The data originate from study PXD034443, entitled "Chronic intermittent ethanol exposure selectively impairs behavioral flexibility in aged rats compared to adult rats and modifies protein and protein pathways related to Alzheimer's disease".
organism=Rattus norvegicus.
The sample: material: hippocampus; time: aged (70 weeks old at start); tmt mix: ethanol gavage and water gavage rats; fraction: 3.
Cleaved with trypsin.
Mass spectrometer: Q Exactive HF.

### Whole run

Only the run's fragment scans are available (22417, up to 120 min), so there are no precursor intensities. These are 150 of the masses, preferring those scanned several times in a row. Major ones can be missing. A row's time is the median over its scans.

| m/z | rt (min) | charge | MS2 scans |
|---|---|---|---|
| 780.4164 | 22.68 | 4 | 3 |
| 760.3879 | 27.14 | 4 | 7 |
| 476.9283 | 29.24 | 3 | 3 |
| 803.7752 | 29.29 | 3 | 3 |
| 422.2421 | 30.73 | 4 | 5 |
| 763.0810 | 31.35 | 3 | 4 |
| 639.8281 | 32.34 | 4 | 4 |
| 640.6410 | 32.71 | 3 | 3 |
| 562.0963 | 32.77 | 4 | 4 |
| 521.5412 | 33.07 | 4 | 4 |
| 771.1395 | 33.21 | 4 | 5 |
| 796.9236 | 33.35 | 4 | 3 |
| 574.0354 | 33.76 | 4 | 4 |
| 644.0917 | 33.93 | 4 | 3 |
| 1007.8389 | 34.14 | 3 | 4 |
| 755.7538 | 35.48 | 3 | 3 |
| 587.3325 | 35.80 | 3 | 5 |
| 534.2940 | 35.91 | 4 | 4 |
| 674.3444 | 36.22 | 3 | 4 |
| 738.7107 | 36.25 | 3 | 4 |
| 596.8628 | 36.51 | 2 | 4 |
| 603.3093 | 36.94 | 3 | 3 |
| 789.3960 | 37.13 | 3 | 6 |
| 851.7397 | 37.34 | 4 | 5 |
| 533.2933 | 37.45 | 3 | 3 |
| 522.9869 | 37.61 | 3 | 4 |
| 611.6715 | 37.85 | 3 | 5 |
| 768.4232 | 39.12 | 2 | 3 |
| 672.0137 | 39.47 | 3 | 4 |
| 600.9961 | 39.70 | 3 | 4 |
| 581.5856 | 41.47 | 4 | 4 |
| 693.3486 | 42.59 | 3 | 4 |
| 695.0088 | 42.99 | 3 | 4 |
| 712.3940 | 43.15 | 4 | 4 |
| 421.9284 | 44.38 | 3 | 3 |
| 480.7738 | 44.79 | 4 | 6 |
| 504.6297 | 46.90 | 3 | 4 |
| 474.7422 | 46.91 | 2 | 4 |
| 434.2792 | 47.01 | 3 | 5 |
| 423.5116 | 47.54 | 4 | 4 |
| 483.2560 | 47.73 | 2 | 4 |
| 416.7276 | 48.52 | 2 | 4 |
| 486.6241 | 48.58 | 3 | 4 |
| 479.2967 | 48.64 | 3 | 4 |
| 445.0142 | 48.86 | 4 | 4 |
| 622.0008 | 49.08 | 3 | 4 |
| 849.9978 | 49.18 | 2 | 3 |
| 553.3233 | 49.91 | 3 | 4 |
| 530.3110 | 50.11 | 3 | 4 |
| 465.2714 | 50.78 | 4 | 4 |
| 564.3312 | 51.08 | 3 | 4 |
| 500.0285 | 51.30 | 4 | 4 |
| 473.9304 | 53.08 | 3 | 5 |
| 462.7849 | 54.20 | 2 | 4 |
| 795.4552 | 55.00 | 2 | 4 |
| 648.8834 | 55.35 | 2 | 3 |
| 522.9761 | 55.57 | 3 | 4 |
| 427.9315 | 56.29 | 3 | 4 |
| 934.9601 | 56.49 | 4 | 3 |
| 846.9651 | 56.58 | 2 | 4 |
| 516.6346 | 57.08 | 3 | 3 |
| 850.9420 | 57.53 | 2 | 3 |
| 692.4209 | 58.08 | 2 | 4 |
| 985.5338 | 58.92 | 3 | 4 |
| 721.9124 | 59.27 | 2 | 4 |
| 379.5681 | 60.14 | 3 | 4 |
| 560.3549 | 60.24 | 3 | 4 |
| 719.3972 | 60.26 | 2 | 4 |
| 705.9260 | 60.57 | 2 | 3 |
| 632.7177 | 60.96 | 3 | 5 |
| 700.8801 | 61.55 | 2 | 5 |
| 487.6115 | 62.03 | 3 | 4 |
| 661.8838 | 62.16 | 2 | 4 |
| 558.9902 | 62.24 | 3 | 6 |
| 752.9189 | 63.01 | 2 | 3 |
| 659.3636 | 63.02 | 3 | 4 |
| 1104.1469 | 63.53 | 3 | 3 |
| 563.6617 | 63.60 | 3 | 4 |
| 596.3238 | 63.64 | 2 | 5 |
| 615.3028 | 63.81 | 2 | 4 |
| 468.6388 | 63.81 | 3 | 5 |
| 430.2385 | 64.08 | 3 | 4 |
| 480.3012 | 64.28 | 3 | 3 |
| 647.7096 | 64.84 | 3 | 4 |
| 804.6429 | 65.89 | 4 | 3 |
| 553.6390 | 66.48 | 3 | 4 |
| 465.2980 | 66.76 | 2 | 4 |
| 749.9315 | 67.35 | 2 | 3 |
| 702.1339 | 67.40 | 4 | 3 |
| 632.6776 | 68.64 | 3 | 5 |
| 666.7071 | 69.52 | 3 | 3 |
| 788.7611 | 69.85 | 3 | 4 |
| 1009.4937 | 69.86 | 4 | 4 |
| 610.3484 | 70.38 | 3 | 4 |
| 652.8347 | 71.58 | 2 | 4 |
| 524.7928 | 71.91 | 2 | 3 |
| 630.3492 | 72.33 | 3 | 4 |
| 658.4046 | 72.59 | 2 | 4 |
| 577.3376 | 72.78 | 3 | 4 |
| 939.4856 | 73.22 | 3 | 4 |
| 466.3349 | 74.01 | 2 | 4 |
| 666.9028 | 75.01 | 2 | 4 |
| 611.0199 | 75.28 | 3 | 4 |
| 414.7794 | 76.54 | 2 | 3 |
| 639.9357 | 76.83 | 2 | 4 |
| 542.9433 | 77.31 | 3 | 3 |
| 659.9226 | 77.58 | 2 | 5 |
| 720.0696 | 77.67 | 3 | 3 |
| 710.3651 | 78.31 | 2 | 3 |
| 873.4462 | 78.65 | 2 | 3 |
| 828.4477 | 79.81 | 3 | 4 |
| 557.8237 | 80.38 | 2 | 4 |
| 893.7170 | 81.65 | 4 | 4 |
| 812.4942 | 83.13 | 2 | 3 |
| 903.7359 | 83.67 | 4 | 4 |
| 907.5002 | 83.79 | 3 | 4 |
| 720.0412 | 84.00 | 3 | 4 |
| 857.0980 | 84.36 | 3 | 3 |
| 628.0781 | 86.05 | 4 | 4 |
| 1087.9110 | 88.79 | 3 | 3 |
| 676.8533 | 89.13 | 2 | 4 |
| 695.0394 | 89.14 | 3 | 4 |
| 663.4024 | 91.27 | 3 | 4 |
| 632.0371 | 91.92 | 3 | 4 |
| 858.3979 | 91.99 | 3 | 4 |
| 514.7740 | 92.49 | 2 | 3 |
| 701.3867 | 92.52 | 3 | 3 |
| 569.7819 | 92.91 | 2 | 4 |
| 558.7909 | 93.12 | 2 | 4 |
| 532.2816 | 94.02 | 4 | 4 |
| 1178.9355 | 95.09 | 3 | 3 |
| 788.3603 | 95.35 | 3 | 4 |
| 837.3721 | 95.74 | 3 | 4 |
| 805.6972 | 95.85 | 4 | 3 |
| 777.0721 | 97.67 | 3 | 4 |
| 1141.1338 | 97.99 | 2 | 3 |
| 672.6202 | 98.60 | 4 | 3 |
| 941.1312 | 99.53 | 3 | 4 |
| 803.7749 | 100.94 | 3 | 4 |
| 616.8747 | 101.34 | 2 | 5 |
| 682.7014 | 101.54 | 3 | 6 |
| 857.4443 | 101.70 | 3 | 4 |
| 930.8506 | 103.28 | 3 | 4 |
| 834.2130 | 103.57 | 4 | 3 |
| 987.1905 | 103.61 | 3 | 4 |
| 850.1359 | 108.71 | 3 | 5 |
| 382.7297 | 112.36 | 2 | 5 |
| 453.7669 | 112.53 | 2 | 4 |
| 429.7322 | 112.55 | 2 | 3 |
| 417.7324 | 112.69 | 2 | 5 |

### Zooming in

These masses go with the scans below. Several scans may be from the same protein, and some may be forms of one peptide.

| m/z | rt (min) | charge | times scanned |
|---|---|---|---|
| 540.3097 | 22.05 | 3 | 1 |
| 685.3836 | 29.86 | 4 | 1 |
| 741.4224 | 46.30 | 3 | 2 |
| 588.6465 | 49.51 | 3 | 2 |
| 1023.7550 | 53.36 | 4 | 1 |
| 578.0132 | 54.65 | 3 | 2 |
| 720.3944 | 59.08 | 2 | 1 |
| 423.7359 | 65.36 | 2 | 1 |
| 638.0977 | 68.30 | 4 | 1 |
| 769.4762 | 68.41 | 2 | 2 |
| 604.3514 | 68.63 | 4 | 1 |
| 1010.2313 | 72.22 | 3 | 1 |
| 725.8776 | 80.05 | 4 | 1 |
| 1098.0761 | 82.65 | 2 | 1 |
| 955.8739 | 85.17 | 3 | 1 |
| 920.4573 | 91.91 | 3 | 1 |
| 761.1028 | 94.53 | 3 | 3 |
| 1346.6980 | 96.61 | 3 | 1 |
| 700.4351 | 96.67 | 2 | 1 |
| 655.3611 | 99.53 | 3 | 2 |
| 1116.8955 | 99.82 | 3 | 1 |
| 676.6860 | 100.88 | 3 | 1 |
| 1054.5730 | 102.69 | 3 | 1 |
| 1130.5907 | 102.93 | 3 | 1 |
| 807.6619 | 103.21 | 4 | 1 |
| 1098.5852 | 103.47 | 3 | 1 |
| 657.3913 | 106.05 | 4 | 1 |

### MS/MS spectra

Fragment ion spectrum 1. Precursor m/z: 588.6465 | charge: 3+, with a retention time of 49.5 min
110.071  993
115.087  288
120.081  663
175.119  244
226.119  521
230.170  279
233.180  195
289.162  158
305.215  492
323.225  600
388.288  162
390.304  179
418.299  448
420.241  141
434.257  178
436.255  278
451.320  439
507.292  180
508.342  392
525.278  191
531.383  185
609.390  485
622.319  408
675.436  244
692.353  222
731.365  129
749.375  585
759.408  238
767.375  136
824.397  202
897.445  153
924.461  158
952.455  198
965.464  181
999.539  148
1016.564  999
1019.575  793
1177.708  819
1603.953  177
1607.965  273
Ranking: {"(+304.21)-DQGSGFC(+57.02)VTGK(+304.21)": 0.99}
Matched peaks: [(120.081, "imm(F)"), (305.215, "tag ion"), (420.241, "b_1"), (451.320, "y_1"), (508.342, "y_2"), (609.390, "y_3"), (692.353, "b_4"), (731.365, "b_5-H2O"), (749.375, "b_5")]

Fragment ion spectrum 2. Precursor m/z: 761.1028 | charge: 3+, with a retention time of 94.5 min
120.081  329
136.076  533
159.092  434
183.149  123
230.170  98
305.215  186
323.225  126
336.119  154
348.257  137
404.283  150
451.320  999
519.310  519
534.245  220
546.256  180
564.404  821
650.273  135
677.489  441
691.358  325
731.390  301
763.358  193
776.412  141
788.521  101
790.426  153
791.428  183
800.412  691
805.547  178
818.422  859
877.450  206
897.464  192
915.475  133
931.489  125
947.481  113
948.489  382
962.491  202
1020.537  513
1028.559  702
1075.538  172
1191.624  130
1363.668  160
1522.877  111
Ranking: {"(+304.21)-VDPDSPLYGDLQLLK(+304.21)": 0.99}
Matched peaks: [(136.076, "imm(Y)"), (305.215, "tag ion"), (336.119, "YGD internal"), (404.283, "b_1"), (451.320, "y_1"), (519.310, "b_2"), (546.256, "PLYGD internal"), (564.404, "y_2"), (677.489, "y_3"), (731.390, "b_4"), (788.521, "y_4-NH3"), (790.426, "a_5"), (800.412, "b_5-H2O"), (805.547, "y_4"), (818.422, "b_5"), (897.464, "b_6-H2O"), (915.475, "b_6"), (1028.559, "b_7"), (1191.624, "b_8"), (1363.668, "b_10")]

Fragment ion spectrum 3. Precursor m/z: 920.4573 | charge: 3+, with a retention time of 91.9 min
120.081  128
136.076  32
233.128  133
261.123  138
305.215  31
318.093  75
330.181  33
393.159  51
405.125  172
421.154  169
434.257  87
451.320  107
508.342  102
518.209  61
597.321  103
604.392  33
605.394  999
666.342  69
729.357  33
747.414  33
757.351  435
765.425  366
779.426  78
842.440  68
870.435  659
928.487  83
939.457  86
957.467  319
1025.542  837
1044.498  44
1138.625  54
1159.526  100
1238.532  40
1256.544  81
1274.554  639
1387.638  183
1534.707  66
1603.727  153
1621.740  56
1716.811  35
Ranking: {"(+304.21)-EYC(+57.02)ISSDDLFSLPYC(+57.02)PGK(+304.21)": 0.99}
Matched peaks: [(120.081, "imm(F)"), (136.076, "imm(Y)"), (233.128, "PY-CO internal"), (261.123, "PY internal"), (305.215, "tag ion"), (318.093, "SDD internal"), (405.125, "SSDD internal"), (421.154, "PYC(+57.02) internal"), (434.257, "b_1"), (451.320, "y_1"), (508.342, "y_2"), (518.209, "PYC(+57.02)P internal"), (597.321, "b_2"), (605.394, "y_3"), (729.357, "a_3"), (747.414, "y_4-H2O"), (757.351, "b_3"), (765.425, "y_4"), (842.440, "a_4"), (870.435, "b_4"), (928.487, "y_5"), (939.457, "b_5-H2O"), (957.467, "b_5"), (1025.542, "y_6"), (1044.498, "b_6"), (1138.625, "y_7"), (1159.526, "b_7"), (1256.544, "b_8-H2O"), (1274.554, "b_8"), (1387.638, "b_9"), (1534.707, "b_10"), (1603.727, "b_11-H2O"), (1621.740, "b_11"), (1716.811, "b_12-H2O")]

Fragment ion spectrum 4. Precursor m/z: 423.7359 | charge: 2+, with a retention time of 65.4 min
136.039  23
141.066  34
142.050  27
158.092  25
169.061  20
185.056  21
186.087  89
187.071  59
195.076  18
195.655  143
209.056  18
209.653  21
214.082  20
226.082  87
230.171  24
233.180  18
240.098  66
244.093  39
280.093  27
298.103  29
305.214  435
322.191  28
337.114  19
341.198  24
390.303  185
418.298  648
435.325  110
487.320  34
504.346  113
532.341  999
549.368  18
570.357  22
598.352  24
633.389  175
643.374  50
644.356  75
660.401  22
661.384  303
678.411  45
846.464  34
Ranking: unassigned

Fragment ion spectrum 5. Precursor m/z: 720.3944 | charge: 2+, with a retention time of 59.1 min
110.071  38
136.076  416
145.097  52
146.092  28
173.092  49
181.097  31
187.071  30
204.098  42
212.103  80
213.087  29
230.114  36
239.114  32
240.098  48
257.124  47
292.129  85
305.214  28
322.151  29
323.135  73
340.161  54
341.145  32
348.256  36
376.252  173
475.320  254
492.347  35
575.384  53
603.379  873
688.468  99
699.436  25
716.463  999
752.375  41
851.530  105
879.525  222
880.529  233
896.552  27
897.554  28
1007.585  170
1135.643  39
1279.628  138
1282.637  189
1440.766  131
Ranking: {"(+304.21)-AVQLYQQTAN": 0.99}
Matched peaks: [(136.076, "imm(Y)"), (145.097, "TA-CO internal"), (173.092, "TA internal"), (187.071, "y_2-NH3"), (204.098, "y_2"), (212.103, "QT-H2O internal"), (230.114, "QT internal"), (257.124, "QQ internal"), (292.129, "YQ internal"), (305.214, "tag ion"), (348.256, "a_1"), (376.252, "b_1"), (475.320, "b_2"), (575.384, "a_3"), (603.379, "b_3"), (688.468, "a_4"), (699.436, "b_4-NH3"), (716.463, "b_4"), (851.530, "a_5"), (879.525, "b_5"), (880.529, "b_5 M+1"), (1007.585, "b_6"), (1135.643, "b_7")]

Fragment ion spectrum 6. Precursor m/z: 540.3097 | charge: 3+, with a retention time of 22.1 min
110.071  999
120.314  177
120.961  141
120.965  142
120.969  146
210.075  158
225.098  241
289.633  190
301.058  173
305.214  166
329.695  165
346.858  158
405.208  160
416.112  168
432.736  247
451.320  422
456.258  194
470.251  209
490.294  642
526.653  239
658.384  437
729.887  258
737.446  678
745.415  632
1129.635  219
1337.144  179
Ranking: {"(+304.21)-GQPASHGQTK(+304.21)": 0.99}
Matched peaks: [(110.071, "imm(H)"), (225.098, "SH internal"), (305.214, "tag ion"), (432.736, "b_6-H2O++"), (451.320, "y_1"), (470.251, "b_7++"), (490.294, "b_2"), (658.384, "b_4"), (737.446, "y_4"), (745.415, "b_5"), (1129.635, "y_8")]

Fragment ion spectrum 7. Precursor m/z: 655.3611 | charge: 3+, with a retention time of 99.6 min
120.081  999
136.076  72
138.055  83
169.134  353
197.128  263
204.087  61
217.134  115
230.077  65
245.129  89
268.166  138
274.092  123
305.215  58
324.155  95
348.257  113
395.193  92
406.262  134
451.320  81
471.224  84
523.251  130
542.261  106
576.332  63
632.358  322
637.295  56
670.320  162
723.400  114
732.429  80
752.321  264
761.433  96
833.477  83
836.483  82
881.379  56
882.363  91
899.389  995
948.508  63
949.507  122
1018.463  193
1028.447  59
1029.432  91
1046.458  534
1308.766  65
Ranking: {"(+304.21)-TPEVSTVDAMLDLIR": 0.60}
Matched peaks: [(305.215, "tag ion"), (406.262, "b_1"), (632.358, "b_3")]

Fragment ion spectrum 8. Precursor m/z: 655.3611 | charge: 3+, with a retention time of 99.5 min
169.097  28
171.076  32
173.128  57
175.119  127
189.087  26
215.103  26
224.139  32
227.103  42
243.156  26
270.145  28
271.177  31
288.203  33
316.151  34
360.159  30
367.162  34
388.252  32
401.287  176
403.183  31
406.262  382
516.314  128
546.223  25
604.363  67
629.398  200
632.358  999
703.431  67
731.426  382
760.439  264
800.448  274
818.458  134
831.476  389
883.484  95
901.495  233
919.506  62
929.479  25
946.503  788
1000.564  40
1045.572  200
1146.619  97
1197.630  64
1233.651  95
Ranking: {"(+304.21)-TPEVSTVDAMLDLIR": 0.99}
Matched peaks: [(171.076, "ST-H2O internal"), (175.119, "y_1"), (189.087, "ST internal"), (215.103, "VD internal"), (227.103, "PE internal"), (271.177, "y_2-NH3"), (288.203, "y_2"), (316.151, "EVS internal"), (360.159, "MLD internal"), (401.287, "y_3"), (403.183, "STVD internal"), (406.262, "b_1"), (516.314, "y_4"), (604.363, "a_3"), (629.398, "y_5"), (632.358, "b_3"), (703.431, "a_4"), (731.426, "b_4"), (760.439, "y_6"), (800.448, "b_5-H2O"), (818.458, "b_5"), (831.476, "y_7"), (901.495, "b_6-H2O"), (919.506, "b_6"), (929.479, "y_8-NH3"), (946.503, "y_8"), (1000.564, "b_7-H2O"), (1045.572, "y_9"), (1146.619, "y_10"), (1233.651, "y_11")]

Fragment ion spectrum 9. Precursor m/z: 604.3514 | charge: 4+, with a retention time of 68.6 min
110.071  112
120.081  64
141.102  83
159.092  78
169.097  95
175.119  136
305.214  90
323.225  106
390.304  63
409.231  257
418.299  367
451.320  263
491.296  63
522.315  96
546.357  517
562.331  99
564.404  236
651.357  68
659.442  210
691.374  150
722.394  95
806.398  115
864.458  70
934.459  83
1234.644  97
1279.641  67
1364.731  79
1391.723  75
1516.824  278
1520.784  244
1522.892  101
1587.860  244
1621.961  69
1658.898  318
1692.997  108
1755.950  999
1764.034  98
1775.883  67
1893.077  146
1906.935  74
Ranking: {"(+304.21)-IQIPAAPIREEVAAEIPHR": 0.99}
Matched peaks: [(110.071, "imm(H)"), (141.102, "PA-CO internal"), (169.097, "PA internal"), (175.119, "y_1"), (305.214, "tag ion"), (390.304, "a_1"), (409.231, "y_3"), (418.299, "b_1"), (522.315, "y_4"), (546.357, "b_2"), (651.357, "y_5"), (659.442, "b_3"), (722.394, "y_6"), (1516.824, "y_13"), (1522.892, "b_11"), (1587.860, "y_14"), (1621.961, "b_12"), (1658.898, "y_15"), (1692.997, "b_13"), (1755.950, "y_16"), (1764.034, "b_14"), (1893.077, "b_15")]

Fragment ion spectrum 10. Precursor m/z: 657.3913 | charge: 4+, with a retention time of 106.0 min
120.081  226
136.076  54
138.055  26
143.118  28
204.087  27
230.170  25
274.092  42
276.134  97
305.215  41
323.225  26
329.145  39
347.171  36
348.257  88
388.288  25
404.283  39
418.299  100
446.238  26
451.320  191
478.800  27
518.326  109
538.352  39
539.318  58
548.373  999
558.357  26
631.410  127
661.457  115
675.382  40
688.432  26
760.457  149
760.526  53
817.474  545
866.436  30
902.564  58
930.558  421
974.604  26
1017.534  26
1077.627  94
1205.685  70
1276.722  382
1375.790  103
Ranking: {"(+304.21)-VNLEGIFQAVYTAGVVLPK(+304.21)": 0.99}
Matched peaks: [(120.081, "imm(F)"), (136.076, "imm(Y)"), (276.134, "FQ internal"), (305.215, "tag ion"), (347.171, "FQA internal"), (404.283, "b_1"), (446.238, "GIFQ internal"), (451.320, "y_1"), (518.326, "b_2"), (548.373, "y_2"), (631.410, "b_3"), (661.457, "y_3"), (760.457, "b_4"), (760.526, "y_4"), (817.474, "b_5"), (902.564, "a_6"), (930.558, "b_6"), (1077.627, "b_7"), (1205.685, "b_8"), (1276.722, "b_9"), (1375.790, "b_10")]

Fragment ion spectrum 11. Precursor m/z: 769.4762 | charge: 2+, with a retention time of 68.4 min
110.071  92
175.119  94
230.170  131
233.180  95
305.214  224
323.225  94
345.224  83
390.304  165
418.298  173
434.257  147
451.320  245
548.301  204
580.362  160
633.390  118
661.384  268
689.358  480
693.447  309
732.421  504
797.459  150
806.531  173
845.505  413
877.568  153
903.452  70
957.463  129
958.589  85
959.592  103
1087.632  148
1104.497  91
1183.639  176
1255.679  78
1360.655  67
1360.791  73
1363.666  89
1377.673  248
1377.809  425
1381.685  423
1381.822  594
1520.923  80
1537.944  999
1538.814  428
Ranking: {"(+304.21)-ENLAILEK(+304.21)": 0.99}
Matched peaks: [(305.214, "tag ion"), (434.257, "b_1"), (451.320, "y_1"), (548.301, "b_2"), (580.362, "y_2"), (633.390, "a_3"), (661.384, "b_3"), (693.447, "y_3"), (732.421, "b_4"), (806.531, "y_4"), (845.505, "b_5"), (877.568, "y_5"), (958.589, "b_6"), (959.592, "b_6 M+1"), (1087.632, "b_7"), (1537.944, "parent")]

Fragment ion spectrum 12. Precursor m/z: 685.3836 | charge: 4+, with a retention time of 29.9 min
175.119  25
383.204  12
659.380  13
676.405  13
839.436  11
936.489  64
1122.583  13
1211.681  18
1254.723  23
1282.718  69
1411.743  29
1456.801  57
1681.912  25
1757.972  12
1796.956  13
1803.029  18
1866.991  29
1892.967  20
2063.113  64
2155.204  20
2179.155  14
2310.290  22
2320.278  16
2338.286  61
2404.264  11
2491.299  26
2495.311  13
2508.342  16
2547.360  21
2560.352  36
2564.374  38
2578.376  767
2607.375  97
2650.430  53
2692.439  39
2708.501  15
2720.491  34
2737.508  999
Ranking: no confident match

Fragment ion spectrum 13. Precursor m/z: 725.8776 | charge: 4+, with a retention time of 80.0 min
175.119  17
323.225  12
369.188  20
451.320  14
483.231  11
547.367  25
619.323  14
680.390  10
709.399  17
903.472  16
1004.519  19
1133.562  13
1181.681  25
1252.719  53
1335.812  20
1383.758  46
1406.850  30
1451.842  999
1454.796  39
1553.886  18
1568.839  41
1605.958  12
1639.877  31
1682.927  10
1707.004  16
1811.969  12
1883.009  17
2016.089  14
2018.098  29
Ranking: {"(+304.21)-K(+304.21)WEEAMANAQETGNLVMDVR": 0.99}
Matched peaks: [(175.119, "y_1"), (619.323, "y_5"), (903.472, "y_8"), (1004.519, "y_9"), (1133.562, "y_10"), (1181.681, "b_4"), (1252.719, "b_5"), (1383.758, "b_6"), (1454.796, "b_7"), (1568.839, "b_8"), (1639.877, "b_9")]

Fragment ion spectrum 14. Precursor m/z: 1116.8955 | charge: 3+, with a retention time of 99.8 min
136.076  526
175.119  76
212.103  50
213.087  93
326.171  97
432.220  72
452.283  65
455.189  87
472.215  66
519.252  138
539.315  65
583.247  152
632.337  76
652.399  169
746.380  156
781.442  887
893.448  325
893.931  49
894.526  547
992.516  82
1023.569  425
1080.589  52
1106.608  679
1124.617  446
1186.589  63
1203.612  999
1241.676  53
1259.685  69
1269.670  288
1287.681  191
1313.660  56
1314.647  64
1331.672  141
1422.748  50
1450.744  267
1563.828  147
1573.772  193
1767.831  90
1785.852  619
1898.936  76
Ranking: {"(+304.21)-FSIEIETYYLPDGGQQPNVFNLSGAER": 0.99}
Matched peaks: [(136.076, "imm(Y)"), (175.119, "y_1"), (212.103, "PN internal"), (213.087, "PD internal"), (326.171, "LPD internal"), (432.220, "y_4"), (452.283, "b_1"), (455.189, "PDGGQ internal"), (519.252, "y_5"), (539.315, "b_2"), (583.247, "PDGGQQ internal"), (632.337, "y_6"), (652.399, "b_3"), (746.380, "y_7"), (781.442, "b_4"), (893.448, "y_8"), (894.526, "b_5"), (992.516, "y_9"), (1023.569, "b_6"), (1106.608, "b_7-H2O"), (1124.617, "b_7"), (1186.589, "y_11-NH3"), (1203.612, "y_11"), (1259.685, "a_8"), (1269.670, "b_8-H2O"), (1287.681, "b_8"), (1313.660, "y_12-H2O"), (1314.647, "y_12-NH3"), (1331.672, "y_12"), (1422.748, "a_9"), (1450.744, "b_9"), (1563.828, "b_10"), (1573.772, "y_15"), (1767.831, "y_17-H2O"), (1785.852, "y_17"), (1898.936, "y_18")]

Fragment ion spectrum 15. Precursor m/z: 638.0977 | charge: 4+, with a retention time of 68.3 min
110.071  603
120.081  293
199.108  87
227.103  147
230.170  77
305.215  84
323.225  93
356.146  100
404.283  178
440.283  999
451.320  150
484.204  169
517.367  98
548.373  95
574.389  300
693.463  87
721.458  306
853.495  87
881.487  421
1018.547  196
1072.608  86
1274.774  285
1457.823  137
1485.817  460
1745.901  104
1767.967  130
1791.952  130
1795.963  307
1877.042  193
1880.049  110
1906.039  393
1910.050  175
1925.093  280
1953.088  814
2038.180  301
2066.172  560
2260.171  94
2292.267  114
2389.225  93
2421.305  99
Ranking: no confident match

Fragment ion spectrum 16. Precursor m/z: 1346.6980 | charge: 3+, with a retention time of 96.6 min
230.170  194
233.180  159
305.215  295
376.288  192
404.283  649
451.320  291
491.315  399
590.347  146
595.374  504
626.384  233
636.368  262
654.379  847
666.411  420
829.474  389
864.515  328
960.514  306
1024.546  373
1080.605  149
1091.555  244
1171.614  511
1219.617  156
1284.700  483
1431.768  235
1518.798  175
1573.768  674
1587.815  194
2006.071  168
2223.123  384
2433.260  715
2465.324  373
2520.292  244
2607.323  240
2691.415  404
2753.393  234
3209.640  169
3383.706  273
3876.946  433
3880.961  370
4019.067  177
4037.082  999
Ranking: {"(+304.21)-VSYPLC(+57.02)FIFSSPLGC(+57.02)K(+304.21)PEQQMMYAGSK(+304.21)": 0.99}
Matched peaks: [(305.215, "tag ion"), (376.288, "a_1"), (404.283, "b_1"), (451.320, "y_1"), (491.315, "b_2"), (595.374, "y_3"), (626.384, "a_3"), (636.368, "b_3-H2O"), (654.379, "b_3"), (666.411, "y_4"), (829.474, "y_5"), (864.515, "b_5"), (960.514, "y_6"), (1024.546, "b_6"), (1091.555, "y_7"), (1171.614, "b_7"), (1219.617, "y_8"), (1284.700, "b_8"), (1431.768, "b_9"), (1518.798, "b_10"), (1573.768, "y_11"), (2006.071, "y_12"), (2223.123, "y_14"), (2433.260, "y_16"), (2465.324, "b_16"), (2520.292, "y_17"), (2607.323, "y_18"), (2691.415, "b_18"), (3209.640, "b_22")]

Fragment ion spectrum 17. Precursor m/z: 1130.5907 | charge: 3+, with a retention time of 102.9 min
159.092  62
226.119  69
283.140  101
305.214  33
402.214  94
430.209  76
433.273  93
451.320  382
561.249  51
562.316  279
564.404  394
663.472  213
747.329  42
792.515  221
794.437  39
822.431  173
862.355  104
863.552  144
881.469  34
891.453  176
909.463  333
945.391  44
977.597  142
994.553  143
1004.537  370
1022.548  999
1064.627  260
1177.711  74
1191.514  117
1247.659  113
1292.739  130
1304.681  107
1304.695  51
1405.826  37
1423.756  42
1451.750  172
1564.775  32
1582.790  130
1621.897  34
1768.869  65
Ranking: {"(+304.21)-QEPYSLPQGFMWDTLDLSNAEVLK(+304.21)": 0.99}
Matched peaks: [(159.092, "imm(W)"), (226.119, "PQ internal"), (283.140, "PQG internal"), (305.214, "tag ion"), (430.209, "PQGF internal"), (433.273, "b_1"), (451.320, "y_1"), (561.249, "PQGFM internal"), (562.316, "b_2"), (564.404, "y_2"), (663.472, "y_3"), (747.329, "PQGFMW internal"), (792.515, "y_4"), (794.437, "a_4"), (822.431, "b_4"), (863.552, "y_5"), (881.469, "a_5"), (891.453, "b_5-H2O"), (909.463, "b_5"), (977.597, "y_6"), (994.553, "a_6"), (1004.537, "b_6-H2O"), (1022.548, "b_6"), (1064.627, "y_7"), (1177.711, "y_8"), (1247.659, "b_8"), (1292.739, "y_9"), (1304.681, "b_9"), (1405.826, "y_10"), (1423.756, "a_10"), (1451.750, "b_10"), (1564.775, "b_11-H2O"), (1582.790, "b_11"), (1621.897, "y_12"), (1768.869, "b_12")]

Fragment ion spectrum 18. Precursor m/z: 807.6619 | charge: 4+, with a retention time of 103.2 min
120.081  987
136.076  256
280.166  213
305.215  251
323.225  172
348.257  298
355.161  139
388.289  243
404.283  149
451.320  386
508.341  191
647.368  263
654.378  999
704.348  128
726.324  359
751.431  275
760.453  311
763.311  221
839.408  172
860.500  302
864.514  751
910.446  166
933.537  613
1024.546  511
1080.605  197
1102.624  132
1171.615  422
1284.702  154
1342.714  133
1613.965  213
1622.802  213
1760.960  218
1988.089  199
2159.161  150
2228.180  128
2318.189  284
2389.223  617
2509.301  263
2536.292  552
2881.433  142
Against scan 16, the neutral mass is about 810.45 Da lighter. Recurring here: scan 16's b_1, b_3, b_5, b_6, b_7 and b_8. Shifted by that mass: scan 16's y_11 to 763.311 (y_6 here), y_16 to 1622.802 (y_11 here).
Ranking: {"(+304.21)-VSYPLC(+57.02)FIFSSPLGC(+57.02)K(+304.21)PEQQMM": 0.90}
Matched peaks: [(120.081, "imm(F)"), (136.076, "imm(Y)"), (305.215, "tag ion"), (355.161, "PEQ internal"), (404.283, "b_1"), (654.378, "b_3"), (751.431, "b_4"), (763.311, "y_6"), (860.500, "PLGC(+57.02)K(+304.21) internal"), (864.514, "b_5"), (1024.546, "b_6"), (1171.615, "b_7"), (1284.702, "b_8"), (1622.802, "y_11")]

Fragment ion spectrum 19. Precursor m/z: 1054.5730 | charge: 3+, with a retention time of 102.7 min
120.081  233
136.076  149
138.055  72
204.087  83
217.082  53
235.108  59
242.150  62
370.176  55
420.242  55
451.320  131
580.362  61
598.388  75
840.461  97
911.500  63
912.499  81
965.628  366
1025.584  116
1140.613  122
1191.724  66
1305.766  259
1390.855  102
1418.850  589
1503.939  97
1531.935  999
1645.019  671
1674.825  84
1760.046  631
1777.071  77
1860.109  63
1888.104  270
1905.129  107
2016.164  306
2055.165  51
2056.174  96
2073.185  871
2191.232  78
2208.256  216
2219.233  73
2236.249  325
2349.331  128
Ranking: unassigned

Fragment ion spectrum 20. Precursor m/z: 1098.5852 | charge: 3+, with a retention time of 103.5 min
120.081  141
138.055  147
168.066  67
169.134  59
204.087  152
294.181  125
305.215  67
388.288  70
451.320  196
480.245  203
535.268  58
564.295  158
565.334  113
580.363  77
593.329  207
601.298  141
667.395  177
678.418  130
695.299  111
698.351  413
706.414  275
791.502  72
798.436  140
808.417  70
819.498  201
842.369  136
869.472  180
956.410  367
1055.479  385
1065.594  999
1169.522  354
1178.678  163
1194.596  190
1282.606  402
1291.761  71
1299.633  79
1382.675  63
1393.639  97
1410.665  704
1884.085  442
Ranking: {"(+304.21)-DDC(+57.02)FNVNIQPPVGELLLPVAMSEK(+304.21)": 0.99}
Matched peaks: [(120.081, "imm(F)"), (294.181, "PPV internal"), (305.215, "tag ion"), (451.320, "y_1"), (480.245, "PPVGE internal"), (535.268, "b_2"), (580.363, "y_2"), (593.329, "PPVGEL internal"), (667.395, "y_3"), (695.299, "b_3"), (798.436, "y_4"), (842.369, "b_4"), (869.472, "y_5"), (956.410, "b_5"), (1055.479, "b_6"), (1065.594, "y_7"), (1169.522, "b_7"), (1178.678, "y_8"), (1282.606, "b_8"), (1291.761, "y_9"), (1382.675, "a_9"), (1393.639, "b_9-NH3"), (1410.665, "b_9"), (1884.085, "y_15")]

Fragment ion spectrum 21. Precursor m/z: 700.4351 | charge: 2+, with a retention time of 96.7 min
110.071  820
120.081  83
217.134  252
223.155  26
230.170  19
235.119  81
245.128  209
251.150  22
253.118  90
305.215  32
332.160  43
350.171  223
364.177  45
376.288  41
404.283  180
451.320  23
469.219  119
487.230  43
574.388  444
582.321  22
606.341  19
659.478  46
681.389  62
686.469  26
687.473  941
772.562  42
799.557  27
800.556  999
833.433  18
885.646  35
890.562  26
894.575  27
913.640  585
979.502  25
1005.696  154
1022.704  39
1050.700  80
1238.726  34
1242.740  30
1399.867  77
Ranking: {"(+304.21)-VVAIILHPFS": 0.99}
Matched peaks: [(110.071, "imm(H)"), (120.081, "imm(F)"), (217.134, "PF-CO internal"), (223.155, "LH-CO internal"), (235.119, "HP internal"), (245.128, "PF internal"), (251.150, "LH internal"), (253.118, "y_2"), (305.215, "tag ion"), (332.160, "y_3-H2O"), (350.171, "y_3"), (376.288, "a_1"), (404.283, "b_1"), (469.219, "y_4-H2O"), (487.230, "y_4"), (574.388, "b_3"), (659.478, "a_4"), (687.473, "b_4"), (772.562, "a_5"), (800.556, "b_5"), (885.646, "a_6"), (913.640, "b_6"), (1022.704, "a_7"), (1050.700, "b_7"), (1399.867, "parent")]

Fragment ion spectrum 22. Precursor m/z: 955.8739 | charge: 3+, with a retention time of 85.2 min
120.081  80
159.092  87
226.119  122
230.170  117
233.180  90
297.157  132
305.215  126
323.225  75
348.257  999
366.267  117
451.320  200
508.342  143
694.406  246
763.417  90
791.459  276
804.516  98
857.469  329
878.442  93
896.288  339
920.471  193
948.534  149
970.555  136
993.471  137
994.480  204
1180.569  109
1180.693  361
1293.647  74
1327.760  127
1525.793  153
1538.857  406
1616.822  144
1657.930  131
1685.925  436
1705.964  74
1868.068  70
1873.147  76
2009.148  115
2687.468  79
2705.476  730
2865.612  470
Ranking: {"(+304.21)-TIEDDDLK(+304.21)FPLIYGEGK(+304.21)": 0.99}
Matched peaks: [(120.081, "imm(F)"), (305.215, "tag ion"), (451.320, "y_1"), (508.342, "y_2"), (694.406, "y_4"), (763.417, "b_4"), (857.469, "y_5"), (878.442, "b_5"), (948.534, "b_11++"), (970.555, "y_6"), (993.471, "b_6"), (1180.693, "y_8"), (1327.760, "y_9"), (1538.857, "b_8"), (1657.930, "a_9"), (1685.925, "b_9"), (1873.147, "y_11"), (2009.148, "b_12"), (2865.612, "parent")]

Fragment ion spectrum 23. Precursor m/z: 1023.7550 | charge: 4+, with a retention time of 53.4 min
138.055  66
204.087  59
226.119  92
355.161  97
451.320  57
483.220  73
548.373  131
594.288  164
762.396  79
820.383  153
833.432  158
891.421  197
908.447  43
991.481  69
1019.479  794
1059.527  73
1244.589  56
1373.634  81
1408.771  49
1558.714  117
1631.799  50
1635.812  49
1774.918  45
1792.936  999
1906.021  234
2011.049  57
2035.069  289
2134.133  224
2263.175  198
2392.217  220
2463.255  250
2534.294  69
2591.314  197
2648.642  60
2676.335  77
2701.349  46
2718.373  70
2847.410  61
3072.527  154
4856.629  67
Ranking: {"(+304.21)-C(+57.02)EPEAQPQEQGAAEEVELPGTEERPVSSSQSK(+304.21)": 0.99}
Matched peaks: [(226.119, "QP internal"), (355.161, "PQE internal"), (451.320, "y_1"), (483.220, "QPQE internal"), (594.288, "b_2"), (820.383, "b_4"), (891.421, "b_5"), (991.481, "a_6"), (1019.479, "b_6"), (1244.589, "b_8"), (1373.634, "b_9"), (1408.771, "y_10"), (1558.714, "b_11"), (1774.918, "y_14-H2O"), (1792.936, "y_14"), (1906.021, "y_15"), (2035.069, "y_16"), (2134.133, "y_17"), (2263.175, "y_18"), (2392.217, "y_19"), (2463.255, "y_20"), (2534.294, "y_21"), (2591.314, "y_22"), (2701.349, "y_23-H2O")]

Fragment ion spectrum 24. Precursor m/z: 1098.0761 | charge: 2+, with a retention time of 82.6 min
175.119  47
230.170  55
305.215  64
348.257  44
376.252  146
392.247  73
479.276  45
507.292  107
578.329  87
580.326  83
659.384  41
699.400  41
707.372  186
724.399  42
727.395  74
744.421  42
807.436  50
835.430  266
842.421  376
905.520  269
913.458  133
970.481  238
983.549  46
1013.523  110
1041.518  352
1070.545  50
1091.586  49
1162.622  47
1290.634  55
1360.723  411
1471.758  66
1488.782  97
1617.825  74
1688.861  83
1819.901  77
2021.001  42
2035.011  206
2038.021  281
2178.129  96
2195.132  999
Ranking: {"(+304.21)-AMAEQPTAADFVAATLQR": 0.99}
Matched peaks: [(175.119, "y_1"), (305.215, "tag ion"), (348.257, "a_1"), (376.252, "b_1"), (507.292, "b_2"), (578.329, "b_3"), (659.384, "y_6"), (707.372, "b_4"), (807.436, "a_5"), (835.430, "b_5"), (905.520, "y_8"), (1091.586, "y_10"), (1162.622, "y_11"), (1290.634, "b_10"), (1360.723, "y_13"), (1471.758, "y_14-NH3"), (1488.782, "y_14"), (1617.825, "y_15"), (1688.861, "y_16"), (1819.901, "y_17"), (2195.132, "parent")]

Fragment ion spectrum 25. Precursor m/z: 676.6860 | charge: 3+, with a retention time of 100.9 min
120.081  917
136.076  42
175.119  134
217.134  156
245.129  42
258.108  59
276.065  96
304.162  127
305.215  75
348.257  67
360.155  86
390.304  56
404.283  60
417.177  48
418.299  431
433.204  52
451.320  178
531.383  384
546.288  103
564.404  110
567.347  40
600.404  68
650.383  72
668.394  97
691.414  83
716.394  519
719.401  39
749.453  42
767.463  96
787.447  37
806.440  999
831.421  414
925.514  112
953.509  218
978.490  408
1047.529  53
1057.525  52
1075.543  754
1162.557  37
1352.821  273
Ranking: {"(+304.21)-LIC(+57.02)DFPFDGLLEER": 0.99}
Matched peaks: [(120.081, "imm(F)"), (175.119, "y_1"), (217.134, "FP-CO internal"), (245.129, "FP internal"), (276.065, "C(+57.02)D internal"), (304.162, "y_2"), (305.215, "tag ion"), (360.155, "DFP internal"), (390.304, "a_1"), (417.177, "PFDG internal"), (418.299, "b_1"), (433.204, "y_3"), (531.383, "b_2"), (546.288, "y_4"), (691.414, "b_3"), (716.394, "y_6"), (806.440, "b_4"), (831.421, "y_7"), (925.514, "a_5"), (953.509, "b_5"), (978.490, "y_8"), (1057.525, "y_9-H2O"), (1075.543, "y_9")]

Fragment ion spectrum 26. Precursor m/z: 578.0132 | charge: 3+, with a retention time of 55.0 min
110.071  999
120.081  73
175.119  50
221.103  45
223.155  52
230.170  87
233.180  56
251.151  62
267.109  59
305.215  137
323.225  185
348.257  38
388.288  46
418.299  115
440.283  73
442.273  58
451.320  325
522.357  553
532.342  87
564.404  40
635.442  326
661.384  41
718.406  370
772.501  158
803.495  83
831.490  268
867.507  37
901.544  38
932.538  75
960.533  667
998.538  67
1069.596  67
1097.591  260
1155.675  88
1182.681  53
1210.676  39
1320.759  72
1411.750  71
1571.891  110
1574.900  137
Ranking: {"(+304.21)-INEGLEHLAK(+304.21)": 0.99}
Matched peaks: [(110.071, "imm(H)"), (223.155, "HL-CO internal"), (251.151, "HL internal"), (267.109, "EH internal"), (305.215, "tag ion"), (418.299, "b_1"), (442.273, "y_5-H2O++"), (451.320, "y_1"), (522.357, "y_2"), (532.342, "b_2"), (635.442, "y_3"), (661.384, "b_3"), (718.406, "b_4"), (772.501, "y_4"), (803.495, "a_5"), (831.490, "b_5"), (901.544, "y_5"), (932.538, "a_6"), (960.533, "b_6"), (1069.596, "a_7"), (1097.591, "b_7"), (1182.681, "y_8-H2O"), (1210.676, "b_8")]

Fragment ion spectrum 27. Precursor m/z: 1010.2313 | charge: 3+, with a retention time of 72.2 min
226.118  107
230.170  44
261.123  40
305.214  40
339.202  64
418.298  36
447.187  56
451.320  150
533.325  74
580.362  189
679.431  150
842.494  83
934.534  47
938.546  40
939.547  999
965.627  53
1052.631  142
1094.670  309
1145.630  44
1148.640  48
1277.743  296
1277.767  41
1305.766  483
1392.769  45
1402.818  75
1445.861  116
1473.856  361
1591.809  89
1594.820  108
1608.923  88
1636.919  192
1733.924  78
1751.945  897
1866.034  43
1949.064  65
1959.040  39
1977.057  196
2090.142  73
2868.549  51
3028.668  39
Ranking: {"(+304.21)-LDK(+304.21)EPNPAYDPQLPYVEK(+304.21)": 0.99}
Matched peaks: [(226.118, "PQ internal"), (261.123, "PY internal"), (305.214, "tag ion"), (339.202, "PQL internal"), (418.298, "b_1"), (447.187, "PAYD internal"), (451.320, "y_1"), (533.325, "b_2"), (580.362, "y_2"), (679.431, "y_3"), (842.494, "y_4"), (939.547, "y_5"), (965.627, "b_3"), (1052.631, "y_6"), (1094.670, "b_4"), (1277.743, "y_8"), (1277.767, "a_6"), (1305.766, "b_6"), (1392.769, "y_9"), (1402.818, "b_7"), (1445.861, "a_8"), (1473.856, "b_8"), (1608.923, "a_9"), (1636.919, "b_9"), (1733.924, "b_10-H2O"), (1751.945, "b_10"), (1949.064, "a_12"), (1959.040, "b_12-H2O"), (1977.057, "b_12"), (2090.142, "b_13"), (3028.668, "parent")]

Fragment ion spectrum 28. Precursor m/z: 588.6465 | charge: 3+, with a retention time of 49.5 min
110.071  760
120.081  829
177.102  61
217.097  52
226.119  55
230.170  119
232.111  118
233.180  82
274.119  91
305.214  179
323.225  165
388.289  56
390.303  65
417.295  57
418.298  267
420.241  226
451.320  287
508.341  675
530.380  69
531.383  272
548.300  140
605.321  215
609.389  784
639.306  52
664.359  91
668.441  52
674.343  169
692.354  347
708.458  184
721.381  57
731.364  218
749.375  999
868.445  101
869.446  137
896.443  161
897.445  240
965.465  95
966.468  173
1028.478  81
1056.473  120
The same precursor as scan 1 and at about the same time. The peaks in common include that scan's b_1, b_4, b_5, y_1, y_2 and y_3.
Ranking: {"(+304.21)-DQGSGFC(+57.02)VTGK(+304.21)": 0.99}
Matched peaks: [(120.081, "imm(F)"), (305.214, "tag ion"), (420.241, "b_1"), (451.320, "y_1"), (508.341, "y_2"), (548.300, "b_2"), (605.321, "b_3"), (609.389, "y_3"), (664.359, "a_4"), (674.343, "b_4-H2O"), (692.354, "b_4"), (708.458, "y_4"), (721.381, "a_5"), (731.364, "b_5-H2O"), (749.375, "b_5"), (868.445, "a_6"), (896.443, "b_6"), (1028.478, "a_7"), (1056.473, "b_7")]

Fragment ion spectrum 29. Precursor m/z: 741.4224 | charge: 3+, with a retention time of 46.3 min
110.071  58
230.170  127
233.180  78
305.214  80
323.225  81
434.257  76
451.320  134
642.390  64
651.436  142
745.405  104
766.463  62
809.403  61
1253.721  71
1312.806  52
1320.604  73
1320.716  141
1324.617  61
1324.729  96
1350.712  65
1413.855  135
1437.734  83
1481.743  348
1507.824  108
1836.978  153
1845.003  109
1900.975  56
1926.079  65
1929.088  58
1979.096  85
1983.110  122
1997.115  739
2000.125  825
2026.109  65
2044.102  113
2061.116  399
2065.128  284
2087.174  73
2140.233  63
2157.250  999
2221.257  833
Ranking: {"(+304.21)-EM(+15.99)LDTNK(+304.21)DSLK(+304.21)": 0.90}
Matched peaks: [(305.214, "tag ion"), (434.257, "b_1"), (451.320, "y_1"), (651.436, "y_3"), (745.405, "b_4-CH4SO"), (766.463, "y_4"), (809.403, "b_4"), (1312.806, "y_6"), (1413.855, "y_7"), (1507.824, "b_8-CH4SO")]

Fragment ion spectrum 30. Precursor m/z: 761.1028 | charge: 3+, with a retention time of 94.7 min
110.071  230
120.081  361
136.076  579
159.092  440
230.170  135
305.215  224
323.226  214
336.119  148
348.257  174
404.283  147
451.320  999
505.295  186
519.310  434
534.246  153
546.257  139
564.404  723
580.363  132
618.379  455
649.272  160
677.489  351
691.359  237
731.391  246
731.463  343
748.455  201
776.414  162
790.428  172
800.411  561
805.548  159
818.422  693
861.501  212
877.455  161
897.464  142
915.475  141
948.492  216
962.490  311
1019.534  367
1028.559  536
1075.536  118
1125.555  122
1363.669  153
The same precursor as scan 2 and at about the same time. The peaks in common include that scan's b_5, b_6, b_7, b_10, y_1, y_2, y_3 and y_4.
Ranking: {"(+304.21)-VDPDSPLYGDLQLLK(+304.21)": 0.99}
Matched peaks: [(136.076, "imm(Y)"), (305.215, "tag ion"), (336.119, "YGD internal"), (404.283, "b_1"), (451.320, "y_1"), (519.310, "b_2"), (546.257, "PLYGD internal"), (564.404, "y_2"), (677.489, "y_3"), (731.391, "b_4"), (800.411, "b_5-H2O"), (805.548, "y_4"), (818.422, "b_5"), (897.464, "b_6-H2O"), (915.475, "b_6"), (1028.559, "b_7"), (1363.669, "b_10")]
Probable second peptide in the scan: (+304.21)-EQEVSAAWQALLDAC(+57.02)AGR [z=3] - y_5 534.246, y_6 649.272, b_3 691.359, b_4 790.428, b_5 877.455, b_6 948.492, b_7 1019.534

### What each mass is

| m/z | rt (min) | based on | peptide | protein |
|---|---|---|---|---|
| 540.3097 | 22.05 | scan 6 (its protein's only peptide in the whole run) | (+304.21)-GQPASHGQTK(+304.21) | Mrpl3 (rests on one peptide) |
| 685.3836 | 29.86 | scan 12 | unknown | - |
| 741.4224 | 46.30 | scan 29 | (+304.21)-EM(+15.99)LDTNK(+304.21)DSLK(+304.21) | Ap3b2 |
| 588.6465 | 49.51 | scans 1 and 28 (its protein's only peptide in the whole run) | (+304.21)-DQGSGFC(+57.02)VTGK(+304.21) | Hbs1l (rests on one peptide) |
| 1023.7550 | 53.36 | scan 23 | (+304.21)-C(+57.02)EPEAQPQEQGAAEEVELPGTEERPVSSSQSK(+304.21) | Arhgap32 |
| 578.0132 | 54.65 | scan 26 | (+304.21)-INEGLEHLAK(+304.21) | Napg |
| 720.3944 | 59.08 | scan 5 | (+304.21)-AVQLYQQTAN | Napg |
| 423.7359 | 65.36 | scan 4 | unknown | - |
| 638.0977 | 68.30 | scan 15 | unknown | - |
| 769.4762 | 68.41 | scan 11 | (+304.21)-ENLAILEK(+304.21) | Ube2q1 |
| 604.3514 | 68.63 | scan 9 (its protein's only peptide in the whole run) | (+304.21)-IQIPAAPIREEVAAEIPHR | Extl3 (rests on one peptide) |
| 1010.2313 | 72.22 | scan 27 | (+304.21)-LDK(+304.21)EPNPAYDPQLPYVEK(+304.21) | Tjp1 |
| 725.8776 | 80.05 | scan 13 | (+304.21)-K(+304.21)WEEAMANAQETGNLVMDVR | Lmo7 |
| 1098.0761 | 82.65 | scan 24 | (+304.21)-AMAEQPTAADFVAATLQR | Arhgap32 |
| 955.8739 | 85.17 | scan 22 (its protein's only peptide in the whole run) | (+304.21)-TIEDDDLK(+304.21)FPLIYGEGK(+304.21) | Ppm1h (rests on one peptide) |
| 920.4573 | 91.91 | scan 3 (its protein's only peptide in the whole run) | (+304.21)-EYC(+57.02)ISSDDLFSLPYC(+57.02)PGK(+304.21) | Txnrd1 (rests on one peptide) |
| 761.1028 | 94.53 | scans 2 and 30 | (+304.21)-VDPDSPLYGDLQLLK(+304.21) | a variant or close relative of Ube2q1 |
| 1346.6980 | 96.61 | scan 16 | (+304.21)-VSYPLC(+57.02)FIFSSPLGC(+57.02)K(+304.21)PEQQMMYAGSK(+304.21) | Gmfb |
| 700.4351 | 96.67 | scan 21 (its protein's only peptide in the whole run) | (+304.21)-VVAIILHPFS | Get1 (rests on one peptide) |
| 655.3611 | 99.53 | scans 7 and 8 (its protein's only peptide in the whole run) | (+304.21)-TPEVSTVDAMLDLIR | Slc1a1 (rests on one peptide) |
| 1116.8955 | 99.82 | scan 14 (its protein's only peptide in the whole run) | (+304.21)-FSIEIETYYLPDGGQQPNVFNLSGAER | Pitpnm1 (rests on one peptide) |
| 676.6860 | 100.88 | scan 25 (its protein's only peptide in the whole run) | (+304.21)-LIC(+57.02)DFPFDGLLEER | Vps39 (rests on one peptide) |
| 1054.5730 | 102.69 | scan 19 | unknown | - |
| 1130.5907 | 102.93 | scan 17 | (+304.21)-QEPYSLPQGFMWDTLDLSNAEVLK(+304.21) | Nmt2 |
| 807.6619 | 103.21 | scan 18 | (+304.21)-VSYPLC(+57.02)FIFSSPLGC(+57.02)K(+304.21)PEQQMM | Gmfb |
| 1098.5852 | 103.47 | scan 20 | (+304.21)-DDC(+57.02)FNVNIQPPVGELLLPVAMSEK(+304.21) | a variant or close relative of Ap3b2 |
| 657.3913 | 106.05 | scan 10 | (+304.21)-VNLEGIFQAVYTAGVVLPK(+304.21) | Nmt2 |

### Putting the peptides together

- Scans 2, 11 and 30: 2 peptides of E2 ubiquitin-conjugating enzyme (Ube2q1, F7FI50) or of its close relatives.
- Scans 5 and 26: 2 peptides of Gamma-soluble NSF attachment protein (Napg, A6IXL2). These scans cover residues 6-15 and 133-142 of its 312 residues.
- Scans 10 and 17: 2 peptides of Glycylpeptide N-tetradecanoyltransferase (Nmt2, A0A8I5ZLL5). These scans cover residues 180-203 and 304-322 of its 529 residues.
- Scans 16 and 18: 2 peptides of Glia maturation factor beta (Gmfb, Q63228). These scans cover residues 82-108 of its 142 residues.
- Scans 20 and 29: 2 peptides of AP-3 complex subunit beta (Ap3b2, A0ABK0LB40) or of its close relatives.
- Scans 23 and 24: 2 peptides of Rho GTPase activating protein 32 (Arhgap32, A0ABK0LN08). These scans cover residues 995-1026 and 1307-1324 of its 2112 residues.